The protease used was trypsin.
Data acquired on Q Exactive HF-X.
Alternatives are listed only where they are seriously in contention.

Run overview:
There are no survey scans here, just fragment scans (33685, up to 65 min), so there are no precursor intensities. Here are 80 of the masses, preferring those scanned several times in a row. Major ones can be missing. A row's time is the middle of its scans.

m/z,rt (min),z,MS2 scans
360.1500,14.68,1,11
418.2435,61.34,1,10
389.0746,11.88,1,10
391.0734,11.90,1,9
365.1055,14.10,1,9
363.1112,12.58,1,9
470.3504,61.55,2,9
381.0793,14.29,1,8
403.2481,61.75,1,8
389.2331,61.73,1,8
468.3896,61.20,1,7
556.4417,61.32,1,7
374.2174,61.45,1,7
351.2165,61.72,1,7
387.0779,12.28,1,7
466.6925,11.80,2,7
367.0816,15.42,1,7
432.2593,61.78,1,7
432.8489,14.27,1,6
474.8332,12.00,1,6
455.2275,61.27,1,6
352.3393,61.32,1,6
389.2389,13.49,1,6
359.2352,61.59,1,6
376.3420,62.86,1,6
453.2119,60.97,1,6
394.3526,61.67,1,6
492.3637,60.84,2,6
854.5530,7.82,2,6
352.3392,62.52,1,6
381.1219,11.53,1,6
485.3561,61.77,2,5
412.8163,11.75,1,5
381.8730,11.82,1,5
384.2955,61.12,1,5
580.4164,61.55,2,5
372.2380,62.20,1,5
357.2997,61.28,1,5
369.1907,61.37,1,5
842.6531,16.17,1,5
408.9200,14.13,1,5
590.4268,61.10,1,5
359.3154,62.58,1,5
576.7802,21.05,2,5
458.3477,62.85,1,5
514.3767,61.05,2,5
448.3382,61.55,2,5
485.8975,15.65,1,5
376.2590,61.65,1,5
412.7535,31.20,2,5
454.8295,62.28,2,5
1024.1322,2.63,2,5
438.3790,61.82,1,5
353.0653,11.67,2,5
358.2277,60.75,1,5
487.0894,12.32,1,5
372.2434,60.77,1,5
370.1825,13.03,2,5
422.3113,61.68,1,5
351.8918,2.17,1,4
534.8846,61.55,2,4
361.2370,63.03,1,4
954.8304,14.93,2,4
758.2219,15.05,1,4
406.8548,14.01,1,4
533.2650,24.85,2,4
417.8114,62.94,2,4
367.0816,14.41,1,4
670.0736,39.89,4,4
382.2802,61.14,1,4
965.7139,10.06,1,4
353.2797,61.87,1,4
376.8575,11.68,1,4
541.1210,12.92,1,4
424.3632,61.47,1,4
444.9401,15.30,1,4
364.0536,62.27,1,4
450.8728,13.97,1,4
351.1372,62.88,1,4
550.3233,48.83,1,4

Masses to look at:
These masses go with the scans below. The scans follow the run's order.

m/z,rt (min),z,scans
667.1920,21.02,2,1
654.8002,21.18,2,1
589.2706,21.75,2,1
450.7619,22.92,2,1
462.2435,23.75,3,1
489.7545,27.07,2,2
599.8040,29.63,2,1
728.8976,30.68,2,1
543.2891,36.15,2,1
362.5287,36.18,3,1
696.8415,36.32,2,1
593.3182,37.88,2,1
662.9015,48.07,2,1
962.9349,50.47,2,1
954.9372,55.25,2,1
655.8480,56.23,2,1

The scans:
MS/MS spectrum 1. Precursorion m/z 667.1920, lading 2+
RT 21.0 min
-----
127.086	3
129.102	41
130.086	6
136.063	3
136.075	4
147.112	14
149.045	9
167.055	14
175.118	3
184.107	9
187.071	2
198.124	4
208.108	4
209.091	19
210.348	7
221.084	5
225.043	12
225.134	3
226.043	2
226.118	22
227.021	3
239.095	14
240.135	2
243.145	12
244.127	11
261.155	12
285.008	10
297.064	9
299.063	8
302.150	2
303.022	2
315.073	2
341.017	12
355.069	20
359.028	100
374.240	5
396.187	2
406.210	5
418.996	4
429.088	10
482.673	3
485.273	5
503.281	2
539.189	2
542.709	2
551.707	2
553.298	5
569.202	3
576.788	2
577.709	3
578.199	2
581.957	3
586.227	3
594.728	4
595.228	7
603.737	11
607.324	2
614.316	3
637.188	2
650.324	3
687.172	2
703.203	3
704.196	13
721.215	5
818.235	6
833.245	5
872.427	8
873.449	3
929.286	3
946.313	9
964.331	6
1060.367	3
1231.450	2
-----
Peak assignments: none made
Putative peptide: no confident match

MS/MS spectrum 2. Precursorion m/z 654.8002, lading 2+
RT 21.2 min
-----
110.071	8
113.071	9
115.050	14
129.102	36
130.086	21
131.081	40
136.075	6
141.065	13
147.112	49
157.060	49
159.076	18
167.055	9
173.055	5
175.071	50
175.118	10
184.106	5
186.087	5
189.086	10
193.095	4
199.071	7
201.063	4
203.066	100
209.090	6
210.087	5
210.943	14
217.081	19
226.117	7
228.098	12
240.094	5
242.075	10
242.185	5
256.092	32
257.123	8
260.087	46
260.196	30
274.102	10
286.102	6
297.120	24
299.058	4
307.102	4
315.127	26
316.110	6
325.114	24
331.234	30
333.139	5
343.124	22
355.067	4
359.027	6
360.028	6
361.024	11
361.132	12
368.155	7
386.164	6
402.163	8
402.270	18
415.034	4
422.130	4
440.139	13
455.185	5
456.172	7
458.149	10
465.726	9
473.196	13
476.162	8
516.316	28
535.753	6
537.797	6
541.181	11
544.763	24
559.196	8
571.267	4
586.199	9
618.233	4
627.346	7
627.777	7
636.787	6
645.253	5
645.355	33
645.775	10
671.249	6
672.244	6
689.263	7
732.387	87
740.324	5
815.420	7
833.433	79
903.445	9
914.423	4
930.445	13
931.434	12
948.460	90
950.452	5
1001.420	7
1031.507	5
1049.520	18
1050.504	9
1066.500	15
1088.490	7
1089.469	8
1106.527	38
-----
Peak assignments: y1-H2O (129.102) | y1-NH3 (130.086) | int GT-CO (131.081) | int GT-H2O (141.065) | y1 (147.112) | int GT (159.076) | int DG (173.055) | a2 (175.071) | int NA (186.087) | int TS (189.086) | int TD-H2O (199.071) | b2 (203.066) | int TD (217.081) | b3-H2O (242.075) | y2-H2O (242.185) | int DGT-H2O (256.092) | int NAA (257.123) | b3 (260.087) | y2 (260.196) | int DGT (274.102) | int ENA-H2O (297.120) | int ENA (315.127) | y3 (331.234) | a4 (333.139) | b4-H2O (343.124) | b4 (361.132) | int ENAA (386.164) | int SENA (402.163) | y4 (402.270) | b5-H2O (458.149) | y9-H2O^2+ (465.726) | b5 (476.162) | y5 (516.316) | y11-H2O^2+ (544.763) | b6-H2O (559.196) | y6-H2O (627.346) | y6 (645.355) | y7 (732.387) | y8-H2O (815.420) | y8 (833.433) | y9-H2O (930.445) | y9-NH3 (931.434) | y9 (948.460) | y11 (1106.527)
Putative peptide: SDGTDTSENAALK [99%]

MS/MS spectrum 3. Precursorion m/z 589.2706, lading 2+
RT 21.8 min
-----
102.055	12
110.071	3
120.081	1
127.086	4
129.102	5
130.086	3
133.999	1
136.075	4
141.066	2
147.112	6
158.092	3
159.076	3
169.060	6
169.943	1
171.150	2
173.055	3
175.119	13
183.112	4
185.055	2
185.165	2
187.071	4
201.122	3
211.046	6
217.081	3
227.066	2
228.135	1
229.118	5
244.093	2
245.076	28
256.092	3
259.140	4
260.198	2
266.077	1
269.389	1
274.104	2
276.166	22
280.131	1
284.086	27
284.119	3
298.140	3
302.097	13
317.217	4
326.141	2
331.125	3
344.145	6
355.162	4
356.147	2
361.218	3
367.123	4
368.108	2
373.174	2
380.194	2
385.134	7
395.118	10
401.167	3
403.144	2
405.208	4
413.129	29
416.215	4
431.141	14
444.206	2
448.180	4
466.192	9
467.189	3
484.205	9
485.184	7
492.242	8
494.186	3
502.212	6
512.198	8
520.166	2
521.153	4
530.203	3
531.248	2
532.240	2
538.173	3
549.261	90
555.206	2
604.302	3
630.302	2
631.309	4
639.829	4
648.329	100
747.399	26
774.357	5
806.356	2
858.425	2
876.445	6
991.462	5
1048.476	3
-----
Peak assignments: a1 (102.055) | y1-NH3 (158.092) | a2 (159.076) | b2-H2O (169.060) | int GD (173.055) | y1 (175.119) | b2 (187.071) | int EV-CO (201.122) | int SE (217.081) | int DE-H2O (227.066) | int EV (229.118) | int DE (245.076) | y2-NH3 (259.140) | a3 (274.104) | y2 (276.166) | b3-H2O (284.086) | b3 (302.097) | int DEV (344.145) | int GDEV (401.167) | a4 (403.144) | y3 (405.208) | b4-H2O (413.129) | b4 (431.141) | y4 (492.242) | a5 (502.212) | b5-H2O (512.198) | b5 (530.203) | y5-H2O (531.248) | y5-NH3 (532.240) | y5 (549.261) | y6-NH3 (631.309) | y6 (648.329) | y7 (747.399) | y8-H2O (858.425) | y8 (876.445) | y9 (991.462) | y10 (1048.476)
Putative peptide: EGDEVVGSETR [99%]

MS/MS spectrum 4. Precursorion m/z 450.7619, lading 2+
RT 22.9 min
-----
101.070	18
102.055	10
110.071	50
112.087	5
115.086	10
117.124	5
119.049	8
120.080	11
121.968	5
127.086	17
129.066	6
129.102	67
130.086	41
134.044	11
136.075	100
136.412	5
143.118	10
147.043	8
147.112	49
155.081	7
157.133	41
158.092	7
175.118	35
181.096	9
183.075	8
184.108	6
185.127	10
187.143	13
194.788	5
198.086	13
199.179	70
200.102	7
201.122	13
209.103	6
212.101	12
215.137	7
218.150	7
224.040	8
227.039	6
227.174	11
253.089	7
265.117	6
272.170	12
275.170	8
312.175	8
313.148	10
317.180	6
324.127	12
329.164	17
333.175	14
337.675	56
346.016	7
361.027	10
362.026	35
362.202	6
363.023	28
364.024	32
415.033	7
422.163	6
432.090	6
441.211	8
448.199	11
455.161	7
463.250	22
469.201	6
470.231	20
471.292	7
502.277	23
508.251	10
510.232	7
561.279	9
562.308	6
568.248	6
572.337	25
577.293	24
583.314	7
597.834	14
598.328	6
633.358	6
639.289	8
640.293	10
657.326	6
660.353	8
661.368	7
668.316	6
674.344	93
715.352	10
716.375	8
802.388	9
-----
Peak assignments: y1-H2O (129.102) | y1-NH3 (130.086) | y1 (147.112) | a2 (199.179) | y2-NH3 (201.122) | y2 (218.150) | b2 (227.174) | y3 (275.170) | int PNT (313.148) | y7-NH3^2+ (329.164) | y7^2+ (337.675) | y4 (362.202) | y5 (463.250) | y6 (577.293) | y7-NH3 (657.326) | y7 (674.344)
Putative peptide: LLPNTSGAK [99%]

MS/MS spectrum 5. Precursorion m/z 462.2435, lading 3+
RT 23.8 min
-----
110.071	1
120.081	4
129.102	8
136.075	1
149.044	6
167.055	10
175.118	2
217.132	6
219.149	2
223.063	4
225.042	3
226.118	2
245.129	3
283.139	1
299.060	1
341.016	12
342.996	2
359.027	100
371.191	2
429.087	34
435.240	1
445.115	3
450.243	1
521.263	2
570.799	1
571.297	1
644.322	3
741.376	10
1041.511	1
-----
Peak assignments: imm H (110.071) | imm F (120.081) | y1 (175.118) | a2 (217.132) | b2 (245.129) | y6^2+ (371.191) | y7^2+ (435.240) | y3 (450.243) | y9^2+ (521.263) | y10^2+ (570.799) | y10^2+ isotope (571.297) | y5 (644.322) | y6 (741.376) | y9 (1041.511)
Putative peptide: PFVGDKPGHFQR [95%]

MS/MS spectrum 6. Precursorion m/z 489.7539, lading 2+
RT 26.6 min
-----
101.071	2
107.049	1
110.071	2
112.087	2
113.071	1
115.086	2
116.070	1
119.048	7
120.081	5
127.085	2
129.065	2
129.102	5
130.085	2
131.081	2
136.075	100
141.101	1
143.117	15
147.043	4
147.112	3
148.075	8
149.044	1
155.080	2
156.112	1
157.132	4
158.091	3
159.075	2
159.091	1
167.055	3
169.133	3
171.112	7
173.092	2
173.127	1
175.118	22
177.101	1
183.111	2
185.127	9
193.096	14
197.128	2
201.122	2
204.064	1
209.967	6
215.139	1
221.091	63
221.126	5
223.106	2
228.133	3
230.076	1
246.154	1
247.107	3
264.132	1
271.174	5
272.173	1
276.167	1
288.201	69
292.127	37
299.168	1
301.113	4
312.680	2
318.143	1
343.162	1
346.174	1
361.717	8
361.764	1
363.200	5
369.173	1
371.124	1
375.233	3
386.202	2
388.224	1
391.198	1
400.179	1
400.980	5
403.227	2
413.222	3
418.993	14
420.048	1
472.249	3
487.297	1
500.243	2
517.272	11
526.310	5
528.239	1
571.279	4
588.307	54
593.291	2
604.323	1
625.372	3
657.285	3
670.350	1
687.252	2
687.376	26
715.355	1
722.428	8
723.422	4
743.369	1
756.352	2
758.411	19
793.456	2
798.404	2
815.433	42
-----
Peak assignments: int GA-CO (101.071) | imm R-NH3 (112.087) | int GA (129.065) | imm Y (136.075) | int AV-CO (143.117) | y1-NH3 (158.091) | int AV (171.112) | y1 (175.118) | a2 (193.096) | b2 (221.091) | int GAV (228.133) | int ND (230.076) | a3 (264.132) | y2-NH3 (271.174) | y2 (288.201) | b3 (292.127) | int GAVA (299.168) | int AND (301.113) | int NDI (343.162) | a4 (363.200) | y3-NH3 (386.202) | b4 (391.198) | int VAND (400.179) | y3 (403.227) | y4-NH3 (500.243) | y4 (517.272) | y5-NH3 (571.279) | y5 (588.307) | y6-NH3 (670.350) | y6 (687.376) | y7 (758.411) | y8-NH3 (798.404) | y8 (815.433)
Putative peptide: YGAVANDIR [99%]

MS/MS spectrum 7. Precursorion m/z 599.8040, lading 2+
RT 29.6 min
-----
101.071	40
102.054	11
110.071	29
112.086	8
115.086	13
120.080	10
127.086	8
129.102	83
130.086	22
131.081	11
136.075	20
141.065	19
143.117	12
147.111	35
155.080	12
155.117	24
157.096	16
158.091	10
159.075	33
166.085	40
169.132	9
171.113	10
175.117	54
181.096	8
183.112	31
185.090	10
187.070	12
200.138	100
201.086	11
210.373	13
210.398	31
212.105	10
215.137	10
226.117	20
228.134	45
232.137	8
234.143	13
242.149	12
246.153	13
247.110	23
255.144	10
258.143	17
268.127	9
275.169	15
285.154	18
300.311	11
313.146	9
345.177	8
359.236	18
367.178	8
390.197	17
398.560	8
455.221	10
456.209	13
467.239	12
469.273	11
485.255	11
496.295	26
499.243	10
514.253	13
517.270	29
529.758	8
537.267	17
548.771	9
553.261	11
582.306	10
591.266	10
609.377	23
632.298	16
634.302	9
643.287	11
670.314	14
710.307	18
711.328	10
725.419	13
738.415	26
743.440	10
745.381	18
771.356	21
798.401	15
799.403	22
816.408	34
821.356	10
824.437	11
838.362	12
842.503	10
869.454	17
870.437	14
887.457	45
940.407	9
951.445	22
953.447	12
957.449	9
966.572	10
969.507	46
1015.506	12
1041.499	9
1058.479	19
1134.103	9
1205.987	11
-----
Peak assignments: imm E (102.054) | imm H (110.071) | imm R-NH3 (112.086) | a2 (131.081) | b2-H2O (141.065) | y1-NH3 (158.091) | b2 (159.075) | y1 (175.117) | y2 (246.153) | y3 (359.236) | y4 (496.295) | y5 (609.377) | y6 (738.415) | y7 (869.454) | b9 (953.447)
Putative peptide: GTGNMELHLAR [99%]
Probable second peptide in the scan: NIGISAHIDAGK/2 at m/z 598.33, with y1 (147.111) | b2 (228.134) | y3 (275.169) | b3 (285.154) | y4 (390.197) | y8 (798.401)

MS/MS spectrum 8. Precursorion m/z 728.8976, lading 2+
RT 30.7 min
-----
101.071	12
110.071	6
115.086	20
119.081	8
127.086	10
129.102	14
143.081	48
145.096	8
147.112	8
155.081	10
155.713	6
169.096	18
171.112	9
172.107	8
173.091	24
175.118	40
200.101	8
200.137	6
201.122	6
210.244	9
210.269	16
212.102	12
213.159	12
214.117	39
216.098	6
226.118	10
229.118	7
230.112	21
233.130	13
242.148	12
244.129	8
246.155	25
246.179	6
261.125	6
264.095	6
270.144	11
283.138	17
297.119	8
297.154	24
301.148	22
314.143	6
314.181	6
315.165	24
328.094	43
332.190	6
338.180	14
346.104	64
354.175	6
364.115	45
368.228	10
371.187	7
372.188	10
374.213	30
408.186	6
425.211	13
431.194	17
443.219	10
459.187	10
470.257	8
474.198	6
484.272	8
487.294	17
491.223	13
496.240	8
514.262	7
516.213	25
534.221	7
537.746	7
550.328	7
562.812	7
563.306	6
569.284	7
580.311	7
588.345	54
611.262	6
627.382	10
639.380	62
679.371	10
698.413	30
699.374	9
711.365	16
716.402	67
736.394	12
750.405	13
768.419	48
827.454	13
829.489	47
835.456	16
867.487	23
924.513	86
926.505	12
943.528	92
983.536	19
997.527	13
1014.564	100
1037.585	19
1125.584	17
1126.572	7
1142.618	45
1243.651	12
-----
Peak assignments: imm Q (101.071) | a2 (115.086) | b2 (143.081) | int AT-CO (145.096) | int AT-H2O (155.081) | int QA-CO (172.107) | int AT (173.091) | y1 (175.118) | int QA (200.101) | int TQ-H2O (212.102) | b3 (214.117) | int AAT-H2O (226.118) | int TQ (230.112) | int LQ (242.148) | int AAT (244.129) | y2 (246.155) | int ATQ-H2O (283.138) | b4-H2O (297.154) | int ATQ (301.148) | int QAN (314.143) | b4 (315.165) | int AATQ (372.188) | y3 (374.213) | b5-H2O (425.211) | b5 (443.219) | y4 (487.294) | b6 (514.262) | y10-H2O^2+ (562.812) | y10-NH3^2+ (563.306) | y5 (588.345) | y6-NH3 (699.374) | y6 (716.402) | y7 (829.489) | y8-NH3 (926.505) | y8 (943.528) | y9-NH3 (997.527) | y9 (1014.564) | y10-NH3 (1125.584) | y10 (1142.618)
Putative peptide: AAATQANLQTLQAR [99%]

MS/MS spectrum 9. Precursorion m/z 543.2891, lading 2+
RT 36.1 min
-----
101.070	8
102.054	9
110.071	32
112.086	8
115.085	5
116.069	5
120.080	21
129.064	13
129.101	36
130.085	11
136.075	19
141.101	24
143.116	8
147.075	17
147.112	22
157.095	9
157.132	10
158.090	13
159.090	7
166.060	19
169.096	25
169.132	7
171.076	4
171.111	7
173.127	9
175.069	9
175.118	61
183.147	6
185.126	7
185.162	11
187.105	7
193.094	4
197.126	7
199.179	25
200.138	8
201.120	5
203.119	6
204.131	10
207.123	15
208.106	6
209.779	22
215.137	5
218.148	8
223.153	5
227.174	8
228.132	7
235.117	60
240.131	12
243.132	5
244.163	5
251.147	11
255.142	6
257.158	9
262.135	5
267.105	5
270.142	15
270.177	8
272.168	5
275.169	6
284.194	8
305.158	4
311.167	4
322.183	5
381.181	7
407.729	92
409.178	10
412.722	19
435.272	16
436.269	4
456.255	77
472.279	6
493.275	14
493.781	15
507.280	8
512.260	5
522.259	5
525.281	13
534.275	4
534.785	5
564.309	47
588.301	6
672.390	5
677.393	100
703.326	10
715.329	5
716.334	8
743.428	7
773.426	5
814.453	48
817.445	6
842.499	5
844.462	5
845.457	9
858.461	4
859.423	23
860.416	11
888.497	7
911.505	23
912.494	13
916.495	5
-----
Peak assignments: imm E (102.054) | imm H (110.071) | imm R-NH3 (112.086) | imm F (120.080) | a2 (147.075) | y1-NH3 (158.090) | b2 (175.069) | y1 (175.118) | int PH-CO (207.123) | int LE-CO (215.137) | int HL-CO (223.153) | int PH (235.117) | int LE (243.132) | int HL (251.147) | y2-NH3 (305.158) | y2 (322.183) | y6^2+ (407.729) | b4 (409.178) | y3 (435.272) | y7^2+ (456.255) | int HLEL (493.275) | b5 (522.259) | p-H2O^2+ (534.275) | y4 (564.309) | y5 (677.393) | y6 (814.453) | y7 (911.505)
Putative peptide: SSPHLELFR [99%]

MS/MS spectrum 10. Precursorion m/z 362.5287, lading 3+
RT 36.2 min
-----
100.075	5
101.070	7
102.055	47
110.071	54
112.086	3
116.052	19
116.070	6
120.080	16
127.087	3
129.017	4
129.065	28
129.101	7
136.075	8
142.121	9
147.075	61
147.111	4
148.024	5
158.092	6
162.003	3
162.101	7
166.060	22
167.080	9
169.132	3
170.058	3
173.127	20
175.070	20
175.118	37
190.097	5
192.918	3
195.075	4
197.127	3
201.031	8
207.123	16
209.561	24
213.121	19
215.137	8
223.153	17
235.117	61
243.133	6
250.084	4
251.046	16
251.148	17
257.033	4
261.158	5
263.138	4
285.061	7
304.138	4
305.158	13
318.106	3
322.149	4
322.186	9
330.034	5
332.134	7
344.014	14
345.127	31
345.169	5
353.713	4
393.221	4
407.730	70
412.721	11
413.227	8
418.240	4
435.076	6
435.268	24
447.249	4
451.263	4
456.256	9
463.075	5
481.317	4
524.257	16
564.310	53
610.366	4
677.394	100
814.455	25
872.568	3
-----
The same neutral mass as scan 9, in a different charge state and at about the same time. The peaks in common include that scan's y1, y2, y3, y4, y5, y6, y6^2+ and y7^2+.
Peak assignments: imm E (102.055) | imm H (110.071) | imm R-NH3 (112.086) | imm F (120.080) | a2 (147.075) | y1-NH3 (158.092) | b2 (175.070) | y1 (175.118) | int PH-CO (207.123) | int LE-CO (215.137) | int HL-CO (223.153) | int PH (235.117) | int LE (243.133) | int HL (251.148) | int LF (261.158) | int SPH-H2O (304.138) | y2-NH3 (305.158) | int SPH (322.149) | y2 (322.186) | y6^2+ (407.730) | y3-NH3 (418.240) | y3 (435.268) | y7-H2O^2+ (447.249) | y7^2+ (456.256) | y4 (564.310) | y5 (677.394) | y6 (814.455)
Putative peptide: SSPHLELFR [99%]

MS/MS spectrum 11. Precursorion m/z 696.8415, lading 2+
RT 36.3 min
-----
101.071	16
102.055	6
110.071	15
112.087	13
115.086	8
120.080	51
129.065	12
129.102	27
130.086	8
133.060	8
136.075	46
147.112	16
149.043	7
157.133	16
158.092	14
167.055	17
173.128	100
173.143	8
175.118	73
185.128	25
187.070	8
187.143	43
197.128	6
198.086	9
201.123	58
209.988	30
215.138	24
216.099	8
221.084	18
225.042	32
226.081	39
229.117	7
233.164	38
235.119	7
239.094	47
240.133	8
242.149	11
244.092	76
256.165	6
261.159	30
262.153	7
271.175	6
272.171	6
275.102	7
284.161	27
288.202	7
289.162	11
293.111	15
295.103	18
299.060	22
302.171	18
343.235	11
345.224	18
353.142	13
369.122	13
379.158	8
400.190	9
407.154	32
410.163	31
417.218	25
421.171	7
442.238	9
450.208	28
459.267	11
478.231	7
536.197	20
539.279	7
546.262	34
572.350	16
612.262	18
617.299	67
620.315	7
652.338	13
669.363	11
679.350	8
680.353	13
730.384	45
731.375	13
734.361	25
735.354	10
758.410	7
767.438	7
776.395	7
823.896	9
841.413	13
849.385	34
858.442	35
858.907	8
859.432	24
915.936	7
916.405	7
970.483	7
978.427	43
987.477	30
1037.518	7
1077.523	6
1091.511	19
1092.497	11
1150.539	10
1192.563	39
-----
Peak assignments: imm E (102.055) | imm R-NH3 (112.087) | y1-NH3 (158.092) | a2 (173.128) | y1 (175.118) | b2 (201.123) | y2 (262.153) | b3-H2O (284.161) | b3 (302.171) | y4 (450.208) | y10^2+ (546.262) | y6 (620.315) | y7 (734.361) | y8 (849.385) | y9 (978.427) | y10 (1091.511) | y11 (1192.563)
Putative peptide: TVTLEDNGIGMSR [99%]

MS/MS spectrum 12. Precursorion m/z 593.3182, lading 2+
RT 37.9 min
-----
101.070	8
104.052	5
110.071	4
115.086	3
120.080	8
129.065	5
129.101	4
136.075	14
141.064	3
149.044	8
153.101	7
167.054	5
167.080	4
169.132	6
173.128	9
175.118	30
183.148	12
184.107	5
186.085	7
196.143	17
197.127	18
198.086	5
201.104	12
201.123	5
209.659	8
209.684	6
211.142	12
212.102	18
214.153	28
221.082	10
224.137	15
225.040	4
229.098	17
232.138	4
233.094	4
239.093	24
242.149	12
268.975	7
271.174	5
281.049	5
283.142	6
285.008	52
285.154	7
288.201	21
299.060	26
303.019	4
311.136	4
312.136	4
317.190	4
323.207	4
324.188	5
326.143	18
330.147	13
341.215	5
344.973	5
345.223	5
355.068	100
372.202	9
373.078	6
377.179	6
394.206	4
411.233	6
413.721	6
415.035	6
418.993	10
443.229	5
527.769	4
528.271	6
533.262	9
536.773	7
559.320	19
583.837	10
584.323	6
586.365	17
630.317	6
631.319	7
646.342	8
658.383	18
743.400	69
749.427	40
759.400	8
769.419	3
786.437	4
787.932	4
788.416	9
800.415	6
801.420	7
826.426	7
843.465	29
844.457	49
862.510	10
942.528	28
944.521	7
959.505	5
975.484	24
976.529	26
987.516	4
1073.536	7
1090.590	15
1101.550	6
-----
Peak assignments: imm M (104.052) | y1 (175.118) | a2 (183.148) | b2 (211.142) | int PMT-H2O (312.136) | y3 (317.190) | int PMT (330.147) | y7^2+ (372.202) | y8-H2O^2+ (413.721) | b4 (443.229) | y10-H2O^2+ (527.769) | y10-H2O^2+ isotope (528.271) | y5 (533.262) | y10^2+ (536.773) | y6 (646.342) | y7 (743.400) | y9 (975.484)
Putative peptide: LPMTPLTDAAR [85%]

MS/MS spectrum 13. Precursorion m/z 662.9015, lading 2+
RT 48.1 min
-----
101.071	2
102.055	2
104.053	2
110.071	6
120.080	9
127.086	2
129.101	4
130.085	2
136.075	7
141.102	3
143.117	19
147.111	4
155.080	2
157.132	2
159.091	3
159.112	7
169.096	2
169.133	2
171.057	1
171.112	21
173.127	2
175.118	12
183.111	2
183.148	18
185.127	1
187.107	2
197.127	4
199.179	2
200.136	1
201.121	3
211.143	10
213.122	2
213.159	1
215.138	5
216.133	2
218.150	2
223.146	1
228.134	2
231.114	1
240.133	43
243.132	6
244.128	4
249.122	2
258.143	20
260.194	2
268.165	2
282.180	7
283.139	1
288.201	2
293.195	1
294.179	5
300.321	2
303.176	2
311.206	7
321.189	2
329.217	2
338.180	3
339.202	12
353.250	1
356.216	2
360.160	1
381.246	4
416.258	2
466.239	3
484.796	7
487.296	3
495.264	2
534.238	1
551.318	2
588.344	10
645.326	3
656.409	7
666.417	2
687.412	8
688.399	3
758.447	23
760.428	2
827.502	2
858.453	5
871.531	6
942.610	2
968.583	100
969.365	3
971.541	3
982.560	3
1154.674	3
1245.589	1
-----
Peak assignments: a2 (143.117) | int IA-CO (157.132) | int SV-CO (159.112) | int SV-H2O (169.096) | int VP-CO (169.133) | b2 (171.112) | int IS-CO (173.127) | y1 (175.118) | int IS-H2O (183.111) | int PI-CO (183.148) | int IA (185.127) | int SV (187.107) | int VP (197.127) | int IS (201.121) | int PI (211.143) | b3-H2O (240.133) | b3 (258.143) | int PIA (282.180) | y3 (303.176) | b4-H2O (339.202) | int VPIA (381.246) | y4 (416.258) | y10^2+ (484.796) | y5 (487.296) | y6 (588.344) | y7 (687.412) | y8 (758.447) | y9 (871.531) | y10 (968.583) | y12 (1154.674)
Putative peptide: GISVPIAVTALGAR [99%]

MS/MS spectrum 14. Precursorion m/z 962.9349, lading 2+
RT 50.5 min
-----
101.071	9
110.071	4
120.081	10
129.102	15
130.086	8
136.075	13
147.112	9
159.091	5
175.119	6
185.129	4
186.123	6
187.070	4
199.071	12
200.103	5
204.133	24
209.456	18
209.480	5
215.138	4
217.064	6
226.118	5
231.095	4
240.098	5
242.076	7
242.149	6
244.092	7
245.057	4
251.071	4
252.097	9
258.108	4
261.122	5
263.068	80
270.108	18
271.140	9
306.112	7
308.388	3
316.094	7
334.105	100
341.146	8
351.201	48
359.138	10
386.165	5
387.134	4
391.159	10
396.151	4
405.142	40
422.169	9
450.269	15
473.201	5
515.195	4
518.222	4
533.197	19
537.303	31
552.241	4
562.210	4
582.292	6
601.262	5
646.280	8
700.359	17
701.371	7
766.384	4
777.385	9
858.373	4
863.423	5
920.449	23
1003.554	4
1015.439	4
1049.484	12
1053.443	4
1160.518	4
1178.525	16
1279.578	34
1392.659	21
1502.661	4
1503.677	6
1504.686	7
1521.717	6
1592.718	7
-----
Peak assignments: imm Q (101.071) | imm F (120.081) | y1-H2O (129.102) | y1-NH3 (130.086) | imm Y (136.075) | y1 (147.112) | y2-H2O (186.123) | int DA (187.070) | b2-CH4SO (199.071) | int AQ (200.103) | y2 (204.133) | int LT (215.138) | int TE (231.095) | int QL (242.149) | b2-H2O (245.057) | int DAA (258.108) | b2 (263.068) | b3-CH4SO (270.108) | int AAQ (271.140) | a3 (306.112) | b3-H2O (316.094) | b3 (334.105) | b4-CH4SO (341.146) | y3 (351.201) | int DAAQ (386.165) | b4-H2O (387.134) | b4 (405.142) | y4 (450.269) | b5-H2O (515.195) | b5 (533.197) | y5 (537.303) | b6 (646.280) | y6 (700.359) | y7 (863.423) | y8 (920.449) | y9 (1049.484) | y10-H2O (1160.518) | y10 (1178.525) | y11 (1279.578) | y12 (1392.659) | y13-NH3 (1503.677) | y13-NH3 isotope (1504.686)
Putative peptide: M(+15.99)DAAQLTEEGYYSVFGK [99%]

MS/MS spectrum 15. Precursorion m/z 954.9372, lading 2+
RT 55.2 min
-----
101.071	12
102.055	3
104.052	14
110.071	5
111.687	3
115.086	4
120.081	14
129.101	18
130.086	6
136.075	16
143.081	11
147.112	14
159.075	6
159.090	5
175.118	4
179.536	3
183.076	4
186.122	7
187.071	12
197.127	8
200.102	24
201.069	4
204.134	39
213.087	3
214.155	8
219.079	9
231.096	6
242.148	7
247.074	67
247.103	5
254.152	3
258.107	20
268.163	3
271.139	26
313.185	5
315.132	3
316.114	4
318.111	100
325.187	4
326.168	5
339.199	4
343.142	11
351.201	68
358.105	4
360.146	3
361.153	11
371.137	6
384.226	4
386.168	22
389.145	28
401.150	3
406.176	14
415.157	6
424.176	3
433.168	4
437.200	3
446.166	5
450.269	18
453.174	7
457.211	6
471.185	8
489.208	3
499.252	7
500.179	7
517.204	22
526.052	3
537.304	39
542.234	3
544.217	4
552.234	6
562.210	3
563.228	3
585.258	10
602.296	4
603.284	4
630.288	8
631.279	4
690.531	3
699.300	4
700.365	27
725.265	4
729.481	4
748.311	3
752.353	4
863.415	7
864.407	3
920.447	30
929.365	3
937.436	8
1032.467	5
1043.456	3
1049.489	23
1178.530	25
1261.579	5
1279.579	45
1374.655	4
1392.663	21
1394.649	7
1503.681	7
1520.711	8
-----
Compared with scan 14, this peptide measures about 16.00 Da lighter. The peaks in common include that scan's y4, y5, y6, y8, y9, y10, y11 and y12. Shifted by that mass: that scan's b2 to 247.074, b3 to 318.111, b4 to 389.145, b5 to 517.204, b6 to 630.288.
Peak assignments: imm Q (101.071) | imm E (102.055) | imm M (104.052) | int AA-CO (115.086) | imm F (120.081) | y1-H2O (129.101) | y1-NH3 (130.086) | imm Y (136.075) | int AA (143.081) | y1 (147.112) | int DA-CO (159.075) | y2-H2O (186.122) | int DA (187.071) | int AQ (200.102) | y2 (204.134) | int TE-H2O (213.087) | int QL-CO (214.155) | a2 (219.079) | int TE (231.096) | int QL (242.148) | b2 (247.074) | int DAA (258.107) | int AAQ (271.139) | int AQL (313.185) | int EEG (316.114) | b3 (318.111) | y3 (351.201) | a4 (361.153) | b4-H2O (371.137) | int DAAQ (386.168) | b4 (389.145) | y4 (450.269) | int GYYS (471.185) | a5 (489.208) | b5-NH3 (500.179) | b5 (517.204) | y5 (537.304) | a6 (602.296) | b6 (630.288) | y6 (700.365) | y13-NH3^2+ (752.353) | y8 (920.447) | y9-NH3 (1032.467) | y9 (1049.489) | y10 (1178.530) | y11-H2O (1261.579) | y11 (1279.579) | y12-H2O (1374.655) | y12 (1392.663) | y13-NH3 (1503.681) | y13 (1520.711)
Putative peptide: MDAAQLTEEGYYSVFGK [99%]

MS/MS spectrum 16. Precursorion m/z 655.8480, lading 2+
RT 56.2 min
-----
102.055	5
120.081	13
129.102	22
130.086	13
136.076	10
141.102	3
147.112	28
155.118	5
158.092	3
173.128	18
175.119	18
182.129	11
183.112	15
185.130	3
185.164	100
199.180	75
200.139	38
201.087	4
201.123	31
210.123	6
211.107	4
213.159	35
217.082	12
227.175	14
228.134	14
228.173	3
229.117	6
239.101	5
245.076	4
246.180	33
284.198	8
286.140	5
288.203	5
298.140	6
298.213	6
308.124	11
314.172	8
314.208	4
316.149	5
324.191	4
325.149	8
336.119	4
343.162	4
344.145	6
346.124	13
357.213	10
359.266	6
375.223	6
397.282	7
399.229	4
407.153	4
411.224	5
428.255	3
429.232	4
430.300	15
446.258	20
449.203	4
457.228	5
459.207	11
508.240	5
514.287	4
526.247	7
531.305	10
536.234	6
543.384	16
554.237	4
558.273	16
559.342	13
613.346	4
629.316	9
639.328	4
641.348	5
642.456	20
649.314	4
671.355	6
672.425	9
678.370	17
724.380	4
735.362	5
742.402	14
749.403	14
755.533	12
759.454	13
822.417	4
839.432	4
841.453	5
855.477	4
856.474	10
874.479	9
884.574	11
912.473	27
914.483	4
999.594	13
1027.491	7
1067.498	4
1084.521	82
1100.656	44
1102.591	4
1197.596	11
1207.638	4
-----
Peak assignments: imm F (120.081) | imm Y (136.076) | y1-NH3 (158.092) | y1 (175.119) | a2 (199.180) | b2 (227.175) | b3 (284.198) | int IGD (286.140) | y2 (288.203) | int GDY (336.119) | b4 (399.229) | int GDYA (407.153) | int IGDY (449.203) | y4 (531.305) | y5 (678.370) | y6 (749.403) | y7 (912.473) | y8 (1027.491) | y9-NH3 (1067.498) | y9 (1084.521) | y10 (1197.596)
Putative peptide: IIGDYAFGWLR [99%]

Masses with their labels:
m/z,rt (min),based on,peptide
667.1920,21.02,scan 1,no label
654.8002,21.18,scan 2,SDGTDTSENAALK
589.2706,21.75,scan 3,EGDEVVGSETR
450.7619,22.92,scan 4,LLPNTSGAK
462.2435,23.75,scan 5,PFVGDKPGHFQR
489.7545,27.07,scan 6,YGAVANDIR
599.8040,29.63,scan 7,GTGNMELHLAR
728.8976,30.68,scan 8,AAATQANLQTLQAR
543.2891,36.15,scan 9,SSPHLELFR
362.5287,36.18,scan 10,SSPHLELFR
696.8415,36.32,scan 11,TVTLEDNGIGMSR
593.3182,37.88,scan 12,LPMTPLTDAAR
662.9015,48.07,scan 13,GISVPIAVTALGAR
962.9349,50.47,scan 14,M(+15.99)DAAQLTEEGYYSVFGK
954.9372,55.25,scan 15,MDAAQLTEEGYYSVFGK
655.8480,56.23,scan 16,IIGDYAFGWLR